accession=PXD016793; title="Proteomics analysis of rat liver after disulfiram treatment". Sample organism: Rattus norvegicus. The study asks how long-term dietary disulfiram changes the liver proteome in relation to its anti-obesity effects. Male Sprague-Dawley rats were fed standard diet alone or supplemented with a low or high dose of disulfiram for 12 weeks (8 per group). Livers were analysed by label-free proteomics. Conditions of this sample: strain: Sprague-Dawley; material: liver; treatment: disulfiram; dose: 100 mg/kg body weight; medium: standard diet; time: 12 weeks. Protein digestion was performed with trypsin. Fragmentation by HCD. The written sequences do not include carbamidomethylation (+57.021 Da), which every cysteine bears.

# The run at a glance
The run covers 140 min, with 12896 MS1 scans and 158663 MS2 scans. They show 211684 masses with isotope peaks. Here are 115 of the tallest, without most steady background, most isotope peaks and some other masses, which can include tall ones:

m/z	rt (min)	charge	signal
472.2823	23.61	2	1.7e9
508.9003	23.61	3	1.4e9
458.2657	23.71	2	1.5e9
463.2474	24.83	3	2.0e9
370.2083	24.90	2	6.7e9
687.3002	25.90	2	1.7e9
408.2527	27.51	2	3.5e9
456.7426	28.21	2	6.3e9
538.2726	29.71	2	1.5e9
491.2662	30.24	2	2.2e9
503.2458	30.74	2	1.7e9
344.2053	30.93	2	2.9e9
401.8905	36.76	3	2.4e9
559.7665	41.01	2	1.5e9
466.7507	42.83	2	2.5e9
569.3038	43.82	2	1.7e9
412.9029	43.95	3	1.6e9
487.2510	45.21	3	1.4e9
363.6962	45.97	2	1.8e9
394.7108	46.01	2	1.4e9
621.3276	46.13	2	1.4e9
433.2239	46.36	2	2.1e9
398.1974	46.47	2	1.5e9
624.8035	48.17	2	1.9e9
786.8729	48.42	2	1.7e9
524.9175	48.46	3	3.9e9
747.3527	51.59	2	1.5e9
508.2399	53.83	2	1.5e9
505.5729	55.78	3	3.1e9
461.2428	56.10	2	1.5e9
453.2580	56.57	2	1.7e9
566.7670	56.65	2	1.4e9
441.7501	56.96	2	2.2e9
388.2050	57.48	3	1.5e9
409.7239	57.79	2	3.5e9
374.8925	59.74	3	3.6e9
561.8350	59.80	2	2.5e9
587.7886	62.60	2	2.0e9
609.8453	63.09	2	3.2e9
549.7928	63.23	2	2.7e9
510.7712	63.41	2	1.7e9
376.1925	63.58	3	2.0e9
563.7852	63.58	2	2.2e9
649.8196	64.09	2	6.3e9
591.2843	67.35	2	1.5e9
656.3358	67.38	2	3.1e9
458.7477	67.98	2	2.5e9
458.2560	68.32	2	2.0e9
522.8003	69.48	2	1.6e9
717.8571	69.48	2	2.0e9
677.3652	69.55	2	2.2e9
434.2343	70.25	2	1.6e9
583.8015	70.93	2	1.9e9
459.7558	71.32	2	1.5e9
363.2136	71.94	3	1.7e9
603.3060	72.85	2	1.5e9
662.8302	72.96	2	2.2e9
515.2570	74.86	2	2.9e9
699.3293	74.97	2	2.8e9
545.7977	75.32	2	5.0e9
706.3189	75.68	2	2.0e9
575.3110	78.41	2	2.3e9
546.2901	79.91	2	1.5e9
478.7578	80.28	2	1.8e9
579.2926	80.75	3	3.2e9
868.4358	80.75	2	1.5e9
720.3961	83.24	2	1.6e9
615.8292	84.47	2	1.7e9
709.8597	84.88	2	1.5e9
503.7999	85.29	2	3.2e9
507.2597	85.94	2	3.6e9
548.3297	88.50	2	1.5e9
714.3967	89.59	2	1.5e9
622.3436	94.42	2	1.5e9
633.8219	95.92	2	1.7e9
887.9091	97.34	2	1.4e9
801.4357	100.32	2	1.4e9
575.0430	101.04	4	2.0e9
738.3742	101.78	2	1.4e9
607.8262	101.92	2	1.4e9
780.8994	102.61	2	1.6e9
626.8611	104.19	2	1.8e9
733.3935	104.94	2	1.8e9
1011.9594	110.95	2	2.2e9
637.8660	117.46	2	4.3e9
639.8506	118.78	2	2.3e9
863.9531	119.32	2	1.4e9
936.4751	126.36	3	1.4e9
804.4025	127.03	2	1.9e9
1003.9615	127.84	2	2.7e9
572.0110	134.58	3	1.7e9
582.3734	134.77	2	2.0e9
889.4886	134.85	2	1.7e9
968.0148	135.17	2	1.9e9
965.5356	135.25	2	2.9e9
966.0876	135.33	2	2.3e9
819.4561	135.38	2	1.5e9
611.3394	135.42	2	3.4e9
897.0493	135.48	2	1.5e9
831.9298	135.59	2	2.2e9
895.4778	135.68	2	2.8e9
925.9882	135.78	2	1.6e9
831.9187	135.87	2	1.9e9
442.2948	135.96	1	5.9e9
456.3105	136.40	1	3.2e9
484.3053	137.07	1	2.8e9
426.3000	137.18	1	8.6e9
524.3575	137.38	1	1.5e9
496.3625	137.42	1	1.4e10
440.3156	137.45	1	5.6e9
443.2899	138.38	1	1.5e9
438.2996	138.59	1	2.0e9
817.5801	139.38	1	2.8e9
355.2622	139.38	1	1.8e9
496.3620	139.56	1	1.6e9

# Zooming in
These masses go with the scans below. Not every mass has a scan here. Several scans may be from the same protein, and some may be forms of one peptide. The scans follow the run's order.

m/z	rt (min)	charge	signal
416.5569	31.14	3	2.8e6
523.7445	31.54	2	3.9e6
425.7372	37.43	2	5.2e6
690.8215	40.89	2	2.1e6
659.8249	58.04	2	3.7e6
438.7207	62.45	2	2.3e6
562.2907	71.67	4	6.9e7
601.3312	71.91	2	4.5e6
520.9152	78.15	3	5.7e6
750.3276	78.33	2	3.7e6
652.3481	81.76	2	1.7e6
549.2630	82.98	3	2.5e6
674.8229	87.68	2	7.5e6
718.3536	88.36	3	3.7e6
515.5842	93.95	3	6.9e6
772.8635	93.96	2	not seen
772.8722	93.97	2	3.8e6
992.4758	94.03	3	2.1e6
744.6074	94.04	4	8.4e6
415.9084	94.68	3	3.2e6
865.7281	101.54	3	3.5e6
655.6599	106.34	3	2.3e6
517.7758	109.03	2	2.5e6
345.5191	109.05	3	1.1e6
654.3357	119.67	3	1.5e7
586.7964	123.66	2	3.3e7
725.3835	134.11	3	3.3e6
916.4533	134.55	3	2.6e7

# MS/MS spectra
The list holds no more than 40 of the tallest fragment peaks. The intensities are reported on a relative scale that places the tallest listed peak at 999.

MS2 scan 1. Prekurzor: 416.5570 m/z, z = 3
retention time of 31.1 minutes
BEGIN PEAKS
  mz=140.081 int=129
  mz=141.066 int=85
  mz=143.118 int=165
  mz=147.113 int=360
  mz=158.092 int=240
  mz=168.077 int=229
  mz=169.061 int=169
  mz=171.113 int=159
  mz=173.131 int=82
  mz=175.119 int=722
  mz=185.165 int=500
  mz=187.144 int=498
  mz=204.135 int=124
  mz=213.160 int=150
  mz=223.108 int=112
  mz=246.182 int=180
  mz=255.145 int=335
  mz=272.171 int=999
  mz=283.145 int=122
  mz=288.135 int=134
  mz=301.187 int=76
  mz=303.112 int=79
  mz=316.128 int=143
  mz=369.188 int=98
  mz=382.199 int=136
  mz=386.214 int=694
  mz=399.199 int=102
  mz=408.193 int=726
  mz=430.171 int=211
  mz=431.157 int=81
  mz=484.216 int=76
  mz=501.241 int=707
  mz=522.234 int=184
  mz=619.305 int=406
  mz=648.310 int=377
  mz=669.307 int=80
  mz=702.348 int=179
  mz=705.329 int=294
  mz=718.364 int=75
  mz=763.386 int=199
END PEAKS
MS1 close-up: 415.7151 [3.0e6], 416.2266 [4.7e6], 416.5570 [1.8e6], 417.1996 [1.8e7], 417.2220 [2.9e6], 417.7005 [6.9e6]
Best candidate: VIVGDPTSHHGK picked at isotope +1
P(correct): 0.60
Alternatives: anything else, 0.40
From: Complement C2 (Q7TP05), if the peptide is right
Interpreted peaks:
y1	147.113
a2	185.165
y2	204.135
b2	213.160
y5++	283.145
y7++	382.199
y7	763.386

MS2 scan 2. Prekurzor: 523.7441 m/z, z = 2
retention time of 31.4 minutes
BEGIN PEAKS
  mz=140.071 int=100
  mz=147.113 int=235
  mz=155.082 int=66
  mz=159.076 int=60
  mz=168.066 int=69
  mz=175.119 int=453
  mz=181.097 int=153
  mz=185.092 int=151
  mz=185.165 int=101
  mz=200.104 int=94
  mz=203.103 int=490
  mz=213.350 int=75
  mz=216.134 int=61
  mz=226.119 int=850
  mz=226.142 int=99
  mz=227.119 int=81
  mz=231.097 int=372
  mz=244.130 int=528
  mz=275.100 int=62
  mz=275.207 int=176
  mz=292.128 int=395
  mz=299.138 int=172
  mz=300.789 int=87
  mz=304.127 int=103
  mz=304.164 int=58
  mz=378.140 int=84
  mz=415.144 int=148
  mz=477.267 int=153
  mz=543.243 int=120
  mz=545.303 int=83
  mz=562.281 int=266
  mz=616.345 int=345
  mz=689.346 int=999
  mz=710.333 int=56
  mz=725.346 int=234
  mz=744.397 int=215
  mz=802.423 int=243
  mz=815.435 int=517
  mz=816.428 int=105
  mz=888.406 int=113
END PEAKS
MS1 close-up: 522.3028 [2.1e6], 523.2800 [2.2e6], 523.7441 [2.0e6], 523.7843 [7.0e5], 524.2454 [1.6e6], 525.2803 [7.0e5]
Best candidate: GTYYTNEAK
P(correct): 0.90
From: Glycophorin-C (Gypc, Q6XFR6)
Interpreted peaks:
y1	147.113
b2	159.076
b3-H2O	304.127
y5	562.281
y6	725.346
y7	888.406
Likely also present: GSVLPDSDKK, 2+, precursor 523.28. Ions: b3 244.130, y2 275.207, y4 477.267, y6 689.346, y7 802.423

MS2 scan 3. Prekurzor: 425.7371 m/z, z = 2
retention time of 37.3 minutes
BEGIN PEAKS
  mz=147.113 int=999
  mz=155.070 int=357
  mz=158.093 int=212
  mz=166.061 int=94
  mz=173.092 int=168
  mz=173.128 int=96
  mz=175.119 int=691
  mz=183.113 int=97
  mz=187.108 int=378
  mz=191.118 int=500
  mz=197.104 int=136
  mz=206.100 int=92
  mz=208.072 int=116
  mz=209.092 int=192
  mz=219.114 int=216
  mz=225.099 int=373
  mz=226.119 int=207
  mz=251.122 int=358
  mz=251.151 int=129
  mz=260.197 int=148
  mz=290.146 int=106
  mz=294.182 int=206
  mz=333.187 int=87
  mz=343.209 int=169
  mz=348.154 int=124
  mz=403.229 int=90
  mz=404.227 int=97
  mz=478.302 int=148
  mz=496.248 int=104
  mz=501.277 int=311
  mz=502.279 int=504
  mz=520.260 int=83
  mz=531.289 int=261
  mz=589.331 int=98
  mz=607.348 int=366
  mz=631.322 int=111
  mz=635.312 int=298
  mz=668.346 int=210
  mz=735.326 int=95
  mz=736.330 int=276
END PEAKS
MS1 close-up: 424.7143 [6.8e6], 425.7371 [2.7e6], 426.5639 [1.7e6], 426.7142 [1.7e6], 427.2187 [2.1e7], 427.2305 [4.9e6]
Best candidate: DKEAFIK
P(correct): 0.95
From: Malic enzyme (Me3, A0A0G2K4C6)
Interpreted peaks:
y1	147.113
b2-H2O	226.119
y2	260.197
y4	478.302
y5-H2O	589.331
y5	607.348
Likely also present: AFEPATGR, 2+, precursor 424.72. Ions: y1 175.119, b2 219.114, y3 333.187, b3 348.154, y4 404.227, y5 501.277

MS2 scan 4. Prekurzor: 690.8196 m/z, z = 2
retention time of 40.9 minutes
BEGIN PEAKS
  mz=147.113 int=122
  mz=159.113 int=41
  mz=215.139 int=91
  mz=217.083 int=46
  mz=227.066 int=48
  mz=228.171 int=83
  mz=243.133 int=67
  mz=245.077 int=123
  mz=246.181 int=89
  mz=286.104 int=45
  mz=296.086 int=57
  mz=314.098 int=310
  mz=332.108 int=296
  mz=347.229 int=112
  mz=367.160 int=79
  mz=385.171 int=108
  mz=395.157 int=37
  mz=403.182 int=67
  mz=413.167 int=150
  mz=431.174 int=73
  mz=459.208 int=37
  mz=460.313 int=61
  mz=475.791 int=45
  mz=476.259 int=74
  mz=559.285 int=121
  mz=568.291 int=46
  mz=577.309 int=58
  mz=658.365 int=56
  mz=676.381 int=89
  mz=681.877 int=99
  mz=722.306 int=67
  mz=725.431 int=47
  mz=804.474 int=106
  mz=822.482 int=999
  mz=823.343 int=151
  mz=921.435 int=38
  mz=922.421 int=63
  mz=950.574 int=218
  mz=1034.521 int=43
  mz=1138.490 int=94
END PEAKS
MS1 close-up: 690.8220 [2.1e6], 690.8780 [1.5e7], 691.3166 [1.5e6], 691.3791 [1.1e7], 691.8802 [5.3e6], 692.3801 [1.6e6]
Best candidate: LEDTVTYHCSR
P(correct): 0.90
From: Complement C2 (Q7TP05)
Interpreted peaks:
a2	215.139
b2	243.133
b4	459.208
y5	722.306
y6	823.343
y7	922.421
y9	1138.490
Likely also present: EDSVKPGAHLTVK, 2+, precursor 690.88. Ions: y1 147.113, b2 245.077, y2 246.181, b3 332.108, y3 347.229, b4 431.174, y4 460.313, y7 725.431, y8 822.482, b9 921.435, y9 950.574, b10 1034.521

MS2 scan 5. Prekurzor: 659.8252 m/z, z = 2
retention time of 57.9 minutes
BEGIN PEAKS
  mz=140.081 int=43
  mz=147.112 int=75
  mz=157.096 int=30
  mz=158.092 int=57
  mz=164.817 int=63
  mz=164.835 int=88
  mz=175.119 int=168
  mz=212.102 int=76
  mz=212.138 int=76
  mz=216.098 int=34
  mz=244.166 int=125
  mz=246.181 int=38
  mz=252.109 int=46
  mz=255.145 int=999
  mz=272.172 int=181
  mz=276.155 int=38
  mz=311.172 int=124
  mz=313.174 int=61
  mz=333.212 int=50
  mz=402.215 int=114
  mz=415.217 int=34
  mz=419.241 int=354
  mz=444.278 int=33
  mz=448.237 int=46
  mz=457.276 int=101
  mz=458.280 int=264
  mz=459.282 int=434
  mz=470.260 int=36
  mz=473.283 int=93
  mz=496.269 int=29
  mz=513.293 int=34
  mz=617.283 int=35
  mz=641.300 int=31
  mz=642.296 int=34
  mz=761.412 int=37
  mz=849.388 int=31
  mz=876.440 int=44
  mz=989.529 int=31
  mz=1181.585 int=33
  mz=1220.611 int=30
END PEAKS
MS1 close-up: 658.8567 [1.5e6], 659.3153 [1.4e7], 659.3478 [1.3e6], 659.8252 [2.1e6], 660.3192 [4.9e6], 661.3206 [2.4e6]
Best candidate: HNLASYYPEPK
P(correct): 0.90
From: Malic enzyme (Me3, A0A0G2K4C6)
Interpreted peaks:
y1	147.112
y2	244.166
b2	252.109
y4	470.260
b7	849.388
y10	1181.585

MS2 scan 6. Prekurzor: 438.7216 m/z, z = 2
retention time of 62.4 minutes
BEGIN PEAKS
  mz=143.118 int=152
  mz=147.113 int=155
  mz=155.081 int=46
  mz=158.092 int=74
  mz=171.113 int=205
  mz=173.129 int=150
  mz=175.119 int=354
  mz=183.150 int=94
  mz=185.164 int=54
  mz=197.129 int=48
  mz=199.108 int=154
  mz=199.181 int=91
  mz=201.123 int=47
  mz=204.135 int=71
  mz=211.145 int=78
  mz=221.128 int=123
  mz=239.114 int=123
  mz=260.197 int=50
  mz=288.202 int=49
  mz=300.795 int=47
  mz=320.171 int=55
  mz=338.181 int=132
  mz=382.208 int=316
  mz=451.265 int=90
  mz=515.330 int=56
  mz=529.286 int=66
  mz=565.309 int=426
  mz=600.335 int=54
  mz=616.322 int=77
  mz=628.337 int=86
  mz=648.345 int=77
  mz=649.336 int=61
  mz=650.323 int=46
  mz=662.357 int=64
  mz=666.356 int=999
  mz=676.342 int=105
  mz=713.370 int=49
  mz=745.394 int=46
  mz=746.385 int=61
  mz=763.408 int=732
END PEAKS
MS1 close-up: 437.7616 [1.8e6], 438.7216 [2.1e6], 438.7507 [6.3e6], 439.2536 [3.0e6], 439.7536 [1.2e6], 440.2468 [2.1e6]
Best candidate: YPSPAWR
P(correct): 0.90
From: Complement C2 (Q7TP05)
Interpreted peaks:
y1-NH3	158.092
y1	175.119
y4	529.286
y5	616.322
y6	713.370
Likely also present: IPTNYLR, 2+, precursor 438.75. Ions: b2 211.145, y2 288.202, y3 451.265, y4 565.309, y5 666.356, y6 763.408

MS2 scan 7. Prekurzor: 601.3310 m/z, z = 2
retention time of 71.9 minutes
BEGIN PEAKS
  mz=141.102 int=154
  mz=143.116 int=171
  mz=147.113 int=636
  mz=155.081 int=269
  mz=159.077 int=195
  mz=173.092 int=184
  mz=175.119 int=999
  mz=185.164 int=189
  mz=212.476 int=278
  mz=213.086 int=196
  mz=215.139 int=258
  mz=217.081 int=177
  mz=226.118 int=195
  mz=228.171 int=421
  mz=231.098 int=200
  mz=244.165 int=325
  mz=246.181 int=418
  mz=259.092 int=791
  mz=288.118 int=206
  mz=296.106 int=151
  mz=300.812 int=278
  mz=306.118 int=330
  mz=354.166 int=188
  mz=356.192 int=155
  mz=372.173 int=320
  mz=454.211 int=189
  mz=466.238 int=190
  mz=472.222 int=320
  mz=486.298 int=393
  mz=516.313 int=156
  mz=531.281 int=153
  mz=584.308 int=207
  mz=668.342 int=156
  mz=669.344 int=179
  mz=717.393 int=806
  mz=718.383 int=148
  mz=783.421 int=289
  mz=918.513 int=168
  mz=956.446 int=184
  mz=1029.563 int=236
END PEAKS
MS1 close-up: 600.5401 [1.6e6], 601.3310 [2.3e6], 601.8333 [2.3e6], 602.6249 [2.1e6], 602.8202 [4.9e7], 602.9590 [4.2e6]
Best candidate: EELLPMKDVK
P(correct): 0.98
From: Complement C2 (Q7TP05)
Interpreted peaks:
y1	147.113
y2-H2O	228.171
a2	231.098
y2	246.181
b2	259.092
b3-H2O	354.166
b3	372.173
PMKD internal	472.222
y6	717.393

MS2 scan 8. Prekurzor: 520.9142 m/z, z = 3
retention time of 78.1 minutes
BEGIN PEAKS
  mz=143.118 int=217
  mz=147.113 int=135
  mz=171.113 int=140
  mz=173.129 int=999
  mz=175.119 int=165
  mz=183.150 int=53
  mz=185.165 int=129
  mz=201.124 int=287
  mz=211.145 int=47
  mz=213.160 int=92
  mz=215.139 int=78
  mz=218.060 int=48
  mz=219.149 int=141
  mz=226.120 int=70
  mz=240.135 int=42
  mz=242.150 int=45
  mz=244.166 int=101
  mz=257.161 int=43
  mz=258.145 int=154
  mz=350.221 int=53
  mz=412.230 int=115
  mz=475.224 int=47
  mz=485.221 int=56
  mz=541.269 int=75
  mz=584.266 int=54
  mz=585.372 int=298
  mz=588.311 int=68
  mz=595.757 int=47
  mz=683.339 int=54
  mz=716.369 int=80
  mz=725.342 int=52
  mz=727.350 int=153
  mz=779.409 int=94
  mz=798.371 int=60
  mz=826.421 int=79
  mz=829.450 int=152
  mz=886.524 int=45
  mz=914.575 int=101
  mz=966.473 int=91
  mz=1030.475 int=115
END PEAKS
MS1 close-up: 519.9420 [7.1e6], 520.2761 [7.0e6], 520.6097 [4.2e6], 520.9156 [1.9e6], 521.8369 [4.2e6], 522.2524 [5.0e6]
Best candidate: SLGLCGM[Oxidation]VWEHQK
P(correct): 0.99
From: Complement C2 (Q7TP05)
Interpreted peaks:
LG-CO internal	143.118
y1	147.113
LG internal	171.113
a2	173.129
b2	201.124
CG internal	218.060
b3-H2O	240.135
y2-H2O	257.161
b3	258.145
y3	412.230
y4	541.269
y9++	595.757
y5	727.350
y6	826.421
y8-CH4SO	966.473
y8	1030.475
Likely also present: IVLQIDNAR, 2+, precursor 521.31. Ions: y1 175.119, b2 213.160, y4 475.224, y5 588.311, y6 716.369, y7 829.450

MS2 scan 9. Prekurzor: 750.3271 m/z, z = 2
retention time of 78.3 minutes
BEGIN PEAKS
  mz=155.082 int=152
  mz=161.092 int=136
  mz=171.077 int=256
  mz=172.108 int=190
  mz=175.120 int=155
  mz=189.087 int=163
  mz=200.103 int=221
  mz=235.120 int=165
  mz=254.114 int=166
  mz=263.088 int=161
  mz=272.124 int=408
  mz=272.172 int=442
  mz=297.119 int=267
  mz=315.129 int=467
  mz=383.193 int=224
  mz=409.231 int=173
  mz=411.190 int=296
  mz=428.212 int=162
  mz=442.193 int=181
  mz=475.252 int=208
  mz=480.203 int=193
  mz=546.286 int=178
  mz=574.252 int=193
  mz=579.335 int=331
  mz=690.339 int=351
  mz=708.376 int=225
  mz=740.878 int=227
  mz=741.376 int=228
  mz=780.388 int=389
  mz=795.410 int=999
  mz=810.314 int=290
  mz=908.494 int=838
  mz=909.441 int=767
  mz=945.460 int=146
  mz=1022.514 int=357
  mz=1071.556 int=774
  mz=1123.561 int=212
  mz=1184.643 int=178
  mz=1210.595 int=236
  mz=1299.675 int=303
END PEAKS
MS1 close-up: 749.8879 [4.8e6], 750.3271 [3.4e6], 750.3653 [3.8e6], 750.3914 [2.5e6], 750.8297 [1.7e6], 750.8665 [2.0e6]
Best candidate: not identified
Some peaks fit a peptide that may have been co-isolated: QADLYISEGLHPR, 2+, precursor 749.89. Ions: y1 175.120, b2 200.103, y2 272.172, b3 315.129, y3 409.231, b4 428.212, y5 579.335, y6 708.376, y7 795.410, y8 908.494, y9 1071.556, y10 1184.643, y11 1299.675

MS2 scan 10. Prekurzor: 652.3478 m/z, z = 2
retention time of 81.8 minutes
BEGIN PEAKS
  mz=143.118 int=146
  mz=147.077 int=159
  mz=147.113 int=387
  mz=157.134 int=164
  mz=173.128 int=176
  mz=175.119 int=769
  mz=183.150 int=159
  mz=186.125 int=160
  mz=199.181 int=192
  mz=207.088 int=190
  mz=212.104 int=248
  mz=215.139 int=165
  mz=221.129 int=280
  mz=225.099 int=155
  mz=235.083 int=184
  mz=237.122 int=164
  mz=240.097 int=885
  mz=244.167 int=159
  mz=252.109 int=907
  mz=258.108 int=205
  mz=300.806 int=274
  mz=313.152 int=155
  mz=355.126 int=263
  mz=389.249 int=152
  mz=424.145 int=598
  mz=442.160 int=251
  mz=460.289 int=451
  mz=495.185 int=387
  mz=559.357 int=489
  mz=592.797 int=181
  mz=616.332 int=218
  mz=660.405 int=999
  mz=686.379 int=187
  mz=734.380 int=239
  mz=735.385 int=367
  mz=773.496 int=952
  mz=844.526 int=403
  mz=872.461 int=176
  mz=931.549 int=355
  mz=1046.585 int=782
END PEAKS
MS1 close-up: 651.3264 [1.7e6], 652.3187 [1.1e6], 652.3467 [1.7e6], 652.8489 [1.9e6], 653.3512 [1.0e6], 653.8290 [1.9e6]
Best candidate: EQDSALTVATLR
P(correct): 0.99
From: ubiquitinyl hydrolase 1 (Otud6b, A0A1W2Q6D9)
Interpreted peaks:
y1	175.119
LT internal	215.139
b2-H2O	240.097
b2	258.108
b3-H2O	355.126
y3	389.249
b4-H2O	442.160
y4	460.289
y5	559.357
y6	660.405
y7	773.496
y8	844.526
y9	931.549
y10	1046.585

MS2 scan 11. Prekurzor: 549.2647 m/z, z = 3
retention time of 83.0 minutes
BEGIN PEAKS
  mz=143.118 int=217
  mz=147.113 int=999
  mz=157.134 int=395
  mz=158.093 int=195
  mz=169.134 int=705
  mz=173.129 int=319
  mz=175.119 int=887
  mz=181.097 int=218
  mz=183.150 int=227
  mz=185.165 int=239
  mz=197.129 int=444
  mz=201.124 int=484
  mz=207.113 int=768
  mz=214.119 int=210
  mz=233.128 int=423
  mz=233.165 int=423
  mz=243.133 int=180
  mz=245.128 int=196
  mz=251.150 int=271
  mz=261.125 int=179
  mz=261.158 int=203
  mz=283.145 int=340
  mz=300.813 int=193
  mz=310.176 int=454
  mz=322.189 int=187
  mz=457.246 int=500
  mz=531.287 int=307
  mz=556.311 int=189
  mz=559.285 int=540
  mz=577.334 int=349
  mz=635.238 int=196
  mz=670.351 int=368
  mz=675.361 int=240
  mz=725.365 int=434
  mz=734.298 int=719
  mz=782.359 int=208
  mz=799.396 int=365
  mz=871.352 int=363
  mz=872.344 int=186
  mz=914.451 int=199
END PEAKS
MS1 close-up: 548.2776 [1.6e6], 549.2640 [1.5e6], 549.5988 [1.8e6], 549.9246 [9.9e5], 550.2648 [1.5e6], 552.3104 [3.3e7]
Best candidate: VKDM[Oxidation]EDLENVFYK
P(correct): 0.99
From: Complement C2 (Q7TP05)
Interpreted peaks:
y1	147.113
y2	310.176
y3	457.246
y4	556.311
y5	670.351
b6	734.298
y6-NH3	782.359
y6	799.396

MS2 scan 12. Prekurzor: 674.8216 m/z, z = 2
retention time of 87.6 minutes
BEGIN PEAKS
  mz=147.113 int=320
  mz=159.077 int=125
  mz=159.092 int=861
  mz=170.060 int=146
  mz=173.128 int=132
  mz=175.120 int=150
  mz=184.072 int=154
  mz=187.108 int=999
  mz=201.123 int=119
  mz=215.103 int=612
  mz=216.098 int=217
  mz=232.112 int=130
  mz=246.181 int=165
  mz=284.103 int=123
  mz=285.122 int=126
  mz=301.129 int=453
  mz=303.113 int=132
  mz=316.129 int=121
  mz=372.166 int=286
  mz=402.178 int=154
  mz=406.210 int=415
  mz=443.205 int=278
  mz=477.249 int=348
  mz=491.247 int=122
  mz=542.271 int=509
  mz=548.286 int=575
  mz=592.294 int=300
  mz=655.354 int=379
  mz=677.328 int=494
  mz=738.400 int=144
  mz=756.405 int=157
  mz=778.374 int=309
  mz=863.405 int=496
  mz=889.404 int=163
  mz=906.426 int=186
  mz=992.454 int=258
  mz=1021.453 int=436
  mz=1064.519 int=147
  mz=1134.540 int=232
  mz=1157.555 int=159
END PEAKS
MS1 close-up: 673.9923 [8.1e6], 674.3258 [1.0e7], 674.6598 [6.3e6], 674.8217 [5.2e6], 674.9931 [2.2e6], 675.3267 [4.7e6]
Best candidate: DVLDQWTNTEK
P(correct): 0.99
From: Acyl-coenzyme A synthetase ACSM3, mitochondrial (Acsm3, Q6SKG1)
Interpreted peaks:
y1	147.113
W immonium	159.092
a2	187.108
b2	215.103
TN internal	216.098
WTN internal	402.178
b4	443.205
y4	491.247
y5	592.294
y6	778.374
y7-NH3	889.404
y7	906.426
y8	1021.453
y9	1134.540
Likely also present: YHAAVLTNSAEWEAACVK, 3+, precursor 674.00. Ions: y2 246.181, b2 301.129, b3 372.166, y3 406.210, y4 477.249, b5 542.271, y5 548.286, b6 655.354, y6 677.328, b7 756.405, y7 863.405, y8 992.454, b11 1157.555

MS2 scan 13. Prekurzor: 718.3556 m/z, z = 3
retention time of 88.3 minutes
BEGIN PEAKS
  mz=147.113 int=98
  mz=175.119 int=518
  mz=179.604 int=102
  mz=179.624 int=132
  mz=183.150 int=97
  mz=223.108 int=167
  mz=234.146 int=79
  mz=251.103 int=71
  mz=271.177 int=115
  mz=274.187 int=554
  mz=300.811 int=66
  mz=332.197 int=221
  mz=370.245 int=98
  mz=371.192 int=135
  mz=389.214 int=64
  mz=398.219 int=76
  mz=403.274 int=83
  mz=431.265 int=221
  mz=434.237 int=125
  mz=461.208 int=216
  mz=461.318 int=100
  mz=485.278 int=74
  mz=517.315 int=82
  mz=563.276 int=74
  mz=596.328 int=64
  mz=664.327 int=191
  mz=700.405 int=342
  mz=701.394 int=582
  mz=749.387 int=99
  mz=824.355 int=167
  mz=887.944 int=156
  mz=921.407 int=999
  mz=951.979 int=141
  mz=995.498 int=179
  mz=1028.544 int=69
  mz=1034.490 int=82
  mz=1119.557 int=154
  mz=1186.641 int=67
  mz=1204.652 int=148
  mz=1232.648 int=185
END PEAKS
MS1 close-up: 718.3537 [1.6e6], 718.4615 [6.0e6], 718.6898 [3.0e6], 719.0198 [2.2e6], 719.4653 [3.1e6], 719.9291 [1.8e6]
Best candidate: YSQTLRPICLPCTEGTTR
P(correct): 0.99
From: Complement C2 (Q7TP05)
Interpreted peaks:
y1	175.119
a2	223.108
b2	251.103
y4	434.237
y8++	461.208
y5	563.276
y6	664.327
b6	749.387
y7	824.355
y15++	887.944
y8	921.407
y16++	951.979
y17++	995.498
y9	1034.490
b9	1119.557
a10	1204.652
b10	1232.648

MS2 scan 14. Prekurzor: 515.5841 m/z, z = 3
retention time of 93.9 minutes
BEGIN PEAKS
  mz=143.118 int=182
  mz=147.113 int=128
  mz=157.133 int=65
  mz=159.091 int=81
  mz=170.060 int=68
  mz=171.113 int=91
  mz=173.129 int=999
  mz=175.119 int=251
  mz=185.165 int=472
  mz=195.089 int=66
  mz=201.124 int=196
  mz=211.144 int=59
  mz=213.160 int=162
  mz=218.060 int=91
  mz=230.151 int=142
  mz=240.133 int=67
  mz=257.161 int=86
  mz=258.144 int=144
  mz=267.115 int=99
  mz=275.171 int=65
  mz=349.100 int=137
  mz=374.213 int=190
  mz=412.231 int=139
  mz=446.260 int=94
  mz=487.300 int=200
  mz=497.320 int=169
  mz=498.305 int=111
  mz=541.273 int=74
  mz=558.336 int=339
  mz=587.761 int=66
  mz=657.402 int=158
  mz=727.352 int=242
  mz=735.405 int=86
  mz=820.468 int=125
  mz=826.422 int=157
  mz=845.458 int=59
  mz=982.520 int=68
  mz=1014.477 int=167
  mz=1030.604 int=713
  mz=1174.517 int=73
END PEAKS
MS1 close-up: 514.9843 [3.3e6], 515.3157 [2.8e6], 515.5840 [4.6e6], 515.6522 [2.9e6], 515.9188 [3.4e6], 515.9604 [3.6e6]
Relative to scan 8, the neutral mass is about 15.99 Da lighter. The peaks in common include that scan's b2, b3, y1, y3, y4, y5 and y6. Moved by the same mass, divided by the ion's charge: that scan's y8 to 1014.477, y9++ to 587.761.
Best candidate: SLGLCGMVWEHQK
P(correct): 0.99
From: Complement C2 (Q7TP05)
Interpreted peaks:
y1	147.113
W immonium	159.091
a2	173.129
b2	201.124
a3	230.151
b3-H2O	240.133
y2-H2O	257.161
b3	258.144
y2	275.171
CGM internal	349.100
y3	412.231
y4	541.273
y9++	587.761
y5	727.352
y6	826.422
y8	1014.477
y9	1174.517

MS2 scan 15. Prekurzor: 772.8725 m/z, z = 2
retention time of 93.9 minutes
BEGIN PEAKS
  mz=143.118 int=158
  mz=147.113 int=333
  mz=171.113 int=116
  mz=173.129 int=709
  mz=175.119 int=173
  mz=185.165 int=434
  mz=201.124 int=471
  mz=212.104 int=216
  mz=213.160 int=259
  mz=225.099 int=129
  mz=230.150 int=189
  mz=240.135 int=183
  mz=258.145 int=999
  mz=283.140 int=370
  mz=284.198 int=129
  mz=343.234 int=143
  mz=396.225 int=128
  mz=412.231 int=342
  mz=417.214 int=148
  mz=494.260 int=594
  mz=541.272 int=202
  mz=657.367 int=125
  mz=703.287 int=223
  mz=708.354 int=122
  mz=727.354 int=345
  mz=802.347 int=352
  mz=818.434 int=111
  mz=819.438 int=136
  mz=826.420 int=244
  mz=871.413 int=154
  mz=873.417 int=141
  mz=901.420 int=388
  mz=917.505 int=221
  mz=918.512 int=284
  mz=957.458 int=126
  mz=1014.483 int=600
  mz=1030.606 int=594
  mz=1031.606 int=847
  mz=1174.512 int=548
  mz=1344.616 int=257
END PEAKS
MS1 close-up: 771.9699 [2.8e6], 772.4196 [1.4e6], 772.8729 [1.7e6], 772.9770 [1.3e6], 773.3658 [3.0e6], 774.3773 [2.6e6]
Same neutral mass as scan 14, in a different charge state and at about the same time. Shared peaks include that scan's b3, y1, y3, y4, y5, y6, y8 and y9.
Best candidate: SLGLCGMVWEHQK
P(correct): 0.99
From: Complement C2 (Q7TP05)
Interpreted peaks:
LG-CO internal	143.118
y1	147.113
LG internal	171.113
a2	173.129
b2	201.124
a3	230.150
b3-H2O	240.135
b3	258.145
LGL internal	284.198
y3	412.231
y4	541.272
y5	727.354
y6	826.420
y7	957.458
y8	1014.483
y9	1174.512
y11	1344.616

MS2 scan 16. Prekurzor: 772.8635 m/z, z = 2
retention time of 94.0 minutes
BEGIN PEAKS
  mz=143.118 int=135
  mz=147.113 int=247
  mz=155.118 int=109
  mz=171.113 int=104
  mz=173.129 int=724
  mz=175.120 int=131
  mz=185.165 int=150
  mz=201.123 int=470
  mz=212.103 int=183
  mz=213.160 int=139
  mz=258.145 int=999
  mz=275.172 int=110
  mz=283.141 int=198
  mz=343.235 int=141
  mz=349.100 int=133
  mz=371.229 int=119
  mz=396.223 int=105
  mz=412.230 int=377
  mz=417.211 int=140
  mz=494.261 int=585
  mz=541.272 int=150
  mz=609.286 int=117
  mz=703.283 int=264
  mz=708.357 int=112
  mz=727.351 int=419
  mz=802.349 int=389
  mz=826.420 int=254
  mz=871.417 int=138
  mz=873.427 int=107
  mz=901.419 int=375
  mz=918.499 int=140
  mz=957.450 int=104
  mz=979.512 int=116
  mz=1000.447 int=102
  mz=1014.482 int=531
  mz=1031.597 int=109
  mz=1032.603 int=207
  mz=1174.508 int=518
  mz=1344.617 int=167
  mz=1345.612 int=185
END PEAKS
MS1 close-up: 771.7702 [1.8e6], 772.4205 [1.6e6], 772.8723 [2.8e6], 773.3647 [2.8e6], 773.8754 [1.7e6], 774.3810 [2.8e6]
Same precursor as scan 15 and at about the same time. Shared peaks include that scan's y1, y3, y4, y5, y6, y8, y9 and y11.
Best candidate: SLGLCGMVWEHQK
P(correct): 0.90
From: Complement C2 (Q7TP05)
Interpreted peaks:
LG-CO internal	143.118
y1	147.113
LG internal	171.113
a2	173.129
b2	201.123
b3	258.145
y2	275.172
a4	343.235
CGM internal	349.100
b4	371.229
y3	412.230
y4	541.272
y5	727.351
y6	826.420
y8	1014.482
y9	1174.508
y11	1344.617
y11 13C	1345.612

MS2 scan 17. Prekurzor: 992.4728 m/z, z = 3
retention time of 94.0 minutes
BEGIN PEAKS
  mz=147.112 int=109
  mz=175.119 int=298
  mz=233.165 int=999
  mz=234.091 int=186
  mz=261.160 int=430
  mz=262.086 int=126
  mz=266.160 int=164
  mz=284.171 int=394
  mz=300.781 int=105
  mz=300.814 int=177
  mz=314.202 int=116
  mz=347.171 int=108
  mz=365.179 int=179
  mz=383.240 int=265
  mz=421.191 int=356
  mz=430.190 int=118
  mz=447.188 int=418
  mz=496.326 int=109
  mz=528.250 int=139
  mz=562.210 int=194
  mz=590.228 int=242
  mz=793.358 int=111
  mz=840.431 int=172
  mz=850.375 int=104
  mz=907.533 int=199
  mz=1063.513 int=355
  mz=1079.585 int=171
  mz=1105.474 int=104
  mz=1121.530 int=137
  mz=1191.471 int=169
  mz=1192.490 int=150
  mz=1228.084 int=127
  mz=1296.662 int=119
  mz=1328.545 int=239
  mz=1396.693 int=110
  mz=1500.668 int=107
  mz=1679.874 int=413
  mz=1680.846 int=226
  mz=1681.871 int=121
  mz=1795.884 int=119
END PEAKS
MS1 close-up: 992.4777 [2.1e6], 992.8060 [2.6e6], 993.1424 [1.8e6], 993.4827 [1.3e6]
Best candidate: FLCTGGVDPYADPNTCKGDSGGPLIVHK
P(correct): 0.90
From: Complement C2 (Q7TP05)
Interpreted peaks:
y1	147.112
a2	233.165
CT-CO internal	234.091
b2	261.160
CT internal	262.086
y2-H2O	266.160
y2	284.171
y3	383.240
b3	421.191
DPYA internal	447.188
y4	496.326
y16++	840.431
b8	850.375
y9	907.533
y20++	1063.513
y11	1079.585
y16	1679.874

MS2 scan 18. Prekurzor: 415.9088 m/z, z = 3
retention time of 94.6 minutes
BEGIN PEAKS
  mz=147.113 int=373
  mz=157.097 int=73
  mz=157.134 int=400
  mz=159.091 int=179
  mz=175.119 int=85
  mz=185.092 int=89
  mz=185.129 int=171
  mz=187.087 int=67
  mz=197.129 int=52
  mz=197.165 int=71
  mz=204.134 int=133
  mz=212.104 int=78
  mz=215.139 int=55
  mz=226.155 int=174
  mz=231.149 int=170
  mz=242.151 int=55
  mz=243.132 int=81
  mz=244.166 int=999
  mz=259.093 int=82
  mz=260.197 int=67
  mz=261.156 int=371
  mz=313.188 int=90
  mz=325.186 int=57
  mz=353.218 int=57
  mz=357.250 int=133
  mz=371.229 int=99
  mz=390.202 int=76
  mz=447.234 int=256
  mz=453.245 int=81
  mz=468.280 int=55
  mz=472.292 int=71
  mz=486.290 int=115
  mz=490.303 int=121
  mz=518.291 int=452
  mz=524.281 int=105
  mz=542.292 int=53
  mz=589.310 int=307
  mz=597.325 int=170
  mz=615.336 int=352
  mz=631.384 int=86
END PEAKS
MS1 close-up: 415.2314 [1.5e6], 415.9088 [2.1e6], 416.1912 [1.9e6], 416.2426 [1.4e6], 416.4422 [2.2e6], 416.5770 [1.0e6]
Best candidate: KIEFIEELPK
P(correct): 0.99
From: Acyl-coenzyme A synthetase ACSM3, mitochondrial (Acsm3, Q6SKG1)
Interpreted peaks:
y1	147.113
IE-CO internal	215.139
y2-H2O	226.155
IE internal	243.132
y2	244.166
EE internal	259.093
b3-H2O	353.218
y3	357.250
b3	371.229
IEF internal	390.202
y4-H2O	468.280
y4	486.290
y5-H2O	597.325
y5	615.336
b5	631.384

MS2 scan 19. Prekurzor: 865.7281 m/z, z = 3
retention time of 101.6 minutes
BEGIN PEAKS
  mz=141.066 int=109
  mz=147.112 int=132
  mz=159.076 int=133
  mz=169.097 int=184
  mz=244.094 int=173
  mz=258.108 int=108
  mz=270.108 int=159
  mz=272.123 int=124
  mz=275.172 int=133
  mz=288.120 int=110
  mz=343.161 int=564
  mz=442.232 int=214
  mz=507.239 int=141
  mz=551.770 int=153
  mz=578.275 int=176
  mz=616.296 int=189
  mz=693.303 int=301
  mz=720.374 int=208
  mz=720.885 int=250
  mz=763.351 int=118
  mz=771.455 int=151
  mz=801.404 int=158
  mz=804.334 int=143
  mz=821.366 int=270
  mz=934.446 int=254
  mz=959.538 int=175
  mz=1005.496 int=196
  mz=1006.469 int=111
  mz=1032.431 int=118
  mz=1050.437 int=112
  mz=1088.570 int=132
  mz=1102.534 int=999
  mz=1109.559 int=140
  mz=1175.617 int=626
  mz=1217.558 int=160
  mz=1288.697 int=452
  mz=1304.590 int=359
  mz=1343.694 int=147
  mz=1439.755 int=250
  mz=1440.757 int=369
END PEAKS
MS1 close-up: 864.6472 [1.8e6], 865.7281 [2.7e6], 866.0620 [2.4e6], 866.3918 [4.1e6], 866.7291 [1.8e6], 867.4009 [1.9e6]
Best candidate: GTEFAESADAALQSDPALQDAGDTSK
P(correct): 0.99
From: Glycophorin-C (Gypc, Q6XFR6)
Interpreted peaks:
b2-H2O	141.066
y1	147.112
b2	159.076
PA internal	169.097
QD internal	244.094
ADA internal	258.108
b3-H2O	270.108
b3	288.120
y5	507.239
y11++	551.770
y6	578.275
y7	693.303
y8-NH3	804.334
y8	821.366
y9	934.446
y10	1005.496
b11-H2O	1032.431
b11	1050.437
y11	1102.534
y12	1217.558
y13	1304.590

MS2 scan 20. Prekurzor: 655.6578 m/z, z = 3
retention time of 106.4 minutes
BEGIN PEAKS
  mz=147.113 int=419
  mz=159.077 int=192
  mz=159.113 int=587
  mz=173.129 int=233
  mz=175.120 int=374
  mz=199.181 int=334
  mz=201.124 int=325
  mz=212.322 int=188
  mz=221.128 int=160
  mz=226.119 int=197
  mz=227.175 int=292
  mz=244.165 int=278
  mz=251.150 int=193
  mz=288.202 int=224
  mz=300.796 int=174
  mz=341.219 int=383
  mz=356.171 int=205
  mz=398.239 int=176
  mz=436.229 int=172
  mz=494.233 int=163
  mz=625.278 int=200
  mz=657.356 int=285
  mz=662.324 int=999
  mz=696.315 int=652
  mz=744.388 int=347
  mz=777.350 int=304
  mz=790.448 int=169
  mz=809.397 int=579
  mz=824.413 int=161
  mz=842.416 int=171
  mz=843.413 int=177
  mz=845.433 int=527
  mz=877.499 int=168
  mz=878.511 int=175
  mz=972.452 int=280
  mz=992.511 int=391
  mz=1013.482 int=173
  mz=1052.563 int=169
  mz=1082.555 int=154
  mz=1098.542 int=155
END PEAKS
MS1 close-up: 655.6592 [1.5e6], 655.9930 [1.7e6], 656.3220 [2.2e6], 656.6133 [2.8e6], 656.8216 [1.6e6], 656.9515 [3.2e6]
Best candidate: HNELMAIYFTSGTTGPPK picked at isotope +1
P(correct): 0.99
From: Acyl-coenzyme A synthetase ACSM3, mitochondrial (Acsm3, Q6SKG1)
Interpreted peaks:
y1	147.113
GT internal	159.077
y2	244.165
y3	341.219
y4	398.239
b4	494.233
b5	625.278
y7	657.356
b6	696.315
y8	744.388
b7	809.397
y9	845.433
b8	972.452
y10	992.511

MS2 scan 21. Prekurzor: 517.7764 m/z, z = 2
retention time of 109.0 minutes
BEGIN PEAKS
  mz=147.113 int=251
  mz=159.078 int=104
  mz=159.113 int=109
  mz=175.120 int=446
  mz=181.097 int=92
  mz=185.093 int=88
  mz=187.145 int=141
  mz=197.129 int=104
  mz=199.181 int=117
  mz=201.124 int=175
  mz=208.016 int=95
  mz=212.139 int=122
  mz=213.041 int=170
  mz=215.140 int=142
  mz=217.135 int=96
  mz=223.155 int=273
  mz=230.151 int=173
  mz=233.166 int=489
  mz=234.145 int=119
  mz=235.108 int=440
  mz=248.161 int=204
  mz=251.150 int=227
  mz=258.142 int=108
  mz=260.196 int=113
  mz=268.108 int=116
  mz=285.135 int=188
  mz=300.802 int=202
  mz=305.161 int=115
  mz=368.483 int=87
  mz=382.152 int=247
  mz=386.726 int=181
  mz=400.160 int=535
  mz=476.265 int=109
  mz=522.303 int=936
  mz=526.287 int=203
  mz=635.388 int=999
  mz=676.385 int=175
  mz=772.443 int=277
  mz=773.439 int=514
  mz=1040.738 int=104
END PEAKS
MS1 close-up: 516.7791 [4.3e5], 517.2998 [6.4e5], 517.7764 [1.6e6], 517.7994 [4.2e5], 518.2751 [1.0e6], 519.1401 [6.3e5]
Best candidate: DFHISLFR
P(correct): 0.99
From: a variant or close relative of Complement C2 (Q7TP05)
Interpreted peaks:
y1	175.120
IS internal	201.124
HI-CO internal	223.155
a2	235.108
HI internal	251.150
FH internal	285.135
y2-NH3	305.161
b3-H2O	382.152
y6++	386.726
b3	400.160
y4	522.303
y5	635.388
y6	772.443

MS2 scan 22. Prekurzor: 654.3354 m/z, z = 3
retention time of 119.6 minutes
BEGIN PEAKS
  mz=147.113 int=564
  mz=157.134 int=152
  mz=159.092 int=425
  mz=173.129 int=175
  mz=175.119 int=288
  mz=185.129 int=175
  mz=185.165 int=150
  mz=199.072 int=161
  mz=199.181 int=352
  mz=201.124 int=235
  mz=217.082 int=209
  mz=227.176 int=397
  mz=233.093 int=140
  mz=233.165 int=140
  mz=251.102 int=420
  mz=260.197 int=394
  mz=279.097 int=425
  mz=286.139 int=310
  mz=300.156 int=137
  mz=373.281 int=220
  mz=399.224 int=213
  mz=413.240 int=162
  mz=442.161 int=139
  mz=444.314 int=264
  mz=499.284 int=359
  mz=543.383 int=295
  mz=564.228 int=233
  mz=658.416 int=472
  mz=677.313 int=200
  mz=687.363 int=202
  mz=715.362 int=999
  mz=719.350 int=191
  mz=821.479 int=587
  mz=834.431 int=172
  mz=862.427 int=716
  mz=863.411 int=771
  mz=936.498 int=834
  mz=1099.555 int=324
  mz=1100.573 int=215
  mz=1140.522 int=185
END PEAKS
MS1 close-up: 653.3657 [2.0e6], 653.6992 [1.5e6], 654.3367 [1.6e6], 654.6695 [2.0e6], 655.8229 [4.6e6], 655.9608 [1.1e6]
Best candidate: KAEGISEFYDYDVALIK
P(correct): 0.99
From: Complement C2 (Q7TP05)
Interpreted peaks:
y1	147.113
AL-CO internal	157.134
IS-CO internal	173.129
AL internal	185.129
SE-H2O internal	199.072
LI-CO internal	199.181
IS internal	201.124
SE internal	217.082
LI internal	227.176
YD-CO internal	251.102
y2	260.197
YD internal	279.097
DVA internal	286.139
EGI internal	300.156
y3	373.281
DVAL internal	399.224
YDY internal	442.161
y4	444.314
b5	499.284
y5	543.383
y6	658.416
a7	687.363
b7	715.362
y7	821.479
a8	834.431
b8	862.427
y8	936.498
y9	1099.555
b10	1140.522

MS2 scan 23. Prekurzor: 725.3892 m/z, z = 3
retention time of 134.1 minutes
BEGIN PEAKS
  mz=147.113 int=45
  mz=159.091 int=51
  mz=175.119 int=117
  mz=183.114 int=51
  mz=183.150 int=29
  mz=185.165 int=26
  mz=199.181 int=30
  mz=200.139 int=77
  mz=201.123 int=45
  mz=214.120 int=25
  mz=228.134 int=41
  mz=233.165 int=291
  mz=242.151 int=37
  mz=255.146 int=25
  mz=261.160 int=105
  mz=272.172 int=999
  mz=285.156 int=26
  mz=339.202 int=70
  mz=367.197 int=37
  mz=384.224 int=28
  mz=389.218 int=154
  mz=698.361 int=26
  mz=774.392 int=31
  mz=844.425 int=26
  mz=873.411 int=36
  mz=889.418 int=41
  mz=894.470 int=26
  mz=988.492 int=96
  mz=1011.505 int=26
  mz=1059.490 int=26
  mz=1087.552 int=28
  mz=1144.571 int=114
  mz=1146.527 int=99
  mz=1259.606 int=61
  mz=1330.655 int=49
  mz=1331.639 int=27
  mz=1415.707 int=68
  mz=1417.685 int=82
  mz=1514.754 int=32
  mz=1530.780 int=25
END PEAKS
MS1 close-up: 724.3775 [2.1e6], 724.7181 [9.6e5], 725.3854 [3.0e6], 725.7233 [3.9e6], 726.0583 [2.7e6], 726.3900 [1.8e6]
Best candidate: FIQVGVISWGVVDVCKDPR
P(correct): 0.99
From: Complement C2 (Q7TP05)
Interpreted peaks:
W immonium	159.091
y1	175.119
IS-H2O internal	183.114
QV-CO internal	200.139
IS internal	201.123
QV internal	228.134
a2	233.165
IQ internal	242.151
y2-NH3	255.146
b2	261.160
y2	272.172
QVG internal	285.156
QVGV internal	384.224
b3	389.218
y6	774.392
y7	889.418
b16++	894.470
y8	988.492
y9	1087.552
y10	1144.571
y11	1330.655
y12	1417.685
y13	1530.780

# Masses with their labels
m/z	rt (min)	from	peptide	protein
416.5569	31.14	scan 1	VIVGDPTSHHGK picked at isotope +1 (uncertain)	Complement C2 (Q7TP05), if the peptide is right
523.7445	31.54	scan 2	GTYYTNEAK	Gypc
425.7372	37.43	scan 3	DKEAFIK	Me3
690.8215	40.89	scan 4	LEDTVTYHCSR	Complement C2 (Q7TP05)
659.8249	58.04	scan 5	HNLASYYPEPK	Me3
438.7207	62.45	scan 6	YPSPAWR	Complement C2 (Q7TP05)
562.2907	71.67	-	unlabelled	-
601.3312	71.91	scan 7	EELLPMKDVK	Complement C2 (Q7TP05)
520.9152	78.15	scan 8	SLGLCGM[Oxidation]VWEHQK	Complement C2 (Q7TP05)
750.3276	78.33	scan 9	unlabelled	-
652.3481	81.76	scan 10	EQDSALTVATLR	Otud6b
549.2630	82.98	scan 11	VKDM[Oxidation]EDLENVFYK	Complement C2 (Q7TP05)
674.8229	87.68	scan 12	DVLDQWTNTEK	Acsm3
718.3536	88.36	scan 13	YSQTLRPICLPCTEGTTR	Complement C2 (Q7TP05)
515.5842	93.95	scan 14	SLGLCGMVWEHQK	Complement C2 (Q7TP05)
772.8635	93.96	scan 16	SLGLCGMVWEHQK	Complement C2 (Q7TP05)
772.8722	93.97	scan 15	SLGLCGMVWEHQK	Complement C2 (Q7TP05)
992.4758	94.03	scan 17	FLCTGGVDPYADPNTCKGDSGGPLIVHK	Complement C2 (Q7TP05)
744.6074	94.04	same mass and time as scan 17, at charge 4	FLCTGGVDPYADPNTCKGDSGGPLIVHK	Complement C2 (Q7TP05)
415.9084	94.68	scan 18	KIEFIEELPK	Acsm3
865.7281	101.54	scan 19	GTEFAESADAALQSDPALQDAGDTSK	Gypc
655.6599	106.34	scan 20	HNELMAIYFTSGTTGPPK picked at isotope +1	Acsm3
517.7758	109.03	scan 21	DFHISLFR	a variant or close relative of Complement C2 (Q7TP05)
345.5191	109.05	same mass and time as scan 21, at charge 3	DFHISLFR	a variant or close relative of Complement C2 (Q7TP05)
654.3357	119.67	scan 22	KAEGISEFYDYDVALIK	Complement C2 (Q7TP05)
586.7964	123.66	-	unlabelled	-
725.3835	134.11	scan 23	FIQVGVISWGVVDVCKDPR	Complement C2 (Q7TP05)
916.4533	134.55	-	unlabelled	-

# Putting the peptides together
- Scans 2 and 19: 2 peptides of Glycophorin-C (Gypc, Q6XFR6). These scans cover residues 56-90 of its 95 residues.
- Scans 3 and 5: 2 peptides of Malic enzyme (Me3, A0A0G2K4C6). These scans cover residues 613-630 of its 658 residues.
- Scans 4, 6, 7, 8, 11, 13, 14, 15, 16, 17, 21, 22 and 23: 10 peptides of Complement C2 (Q7TP05) or of its close relatives. Scan 1 may belong here too.
- Scans 12, 18 and 20: 3 peptides of Acyl-coenzyme A synthetase ACSM3, mitochondrial (Acsm3, Q6SKG1). These scans cover residues 57-67, 220-237 and 552-561 of its 580 residues.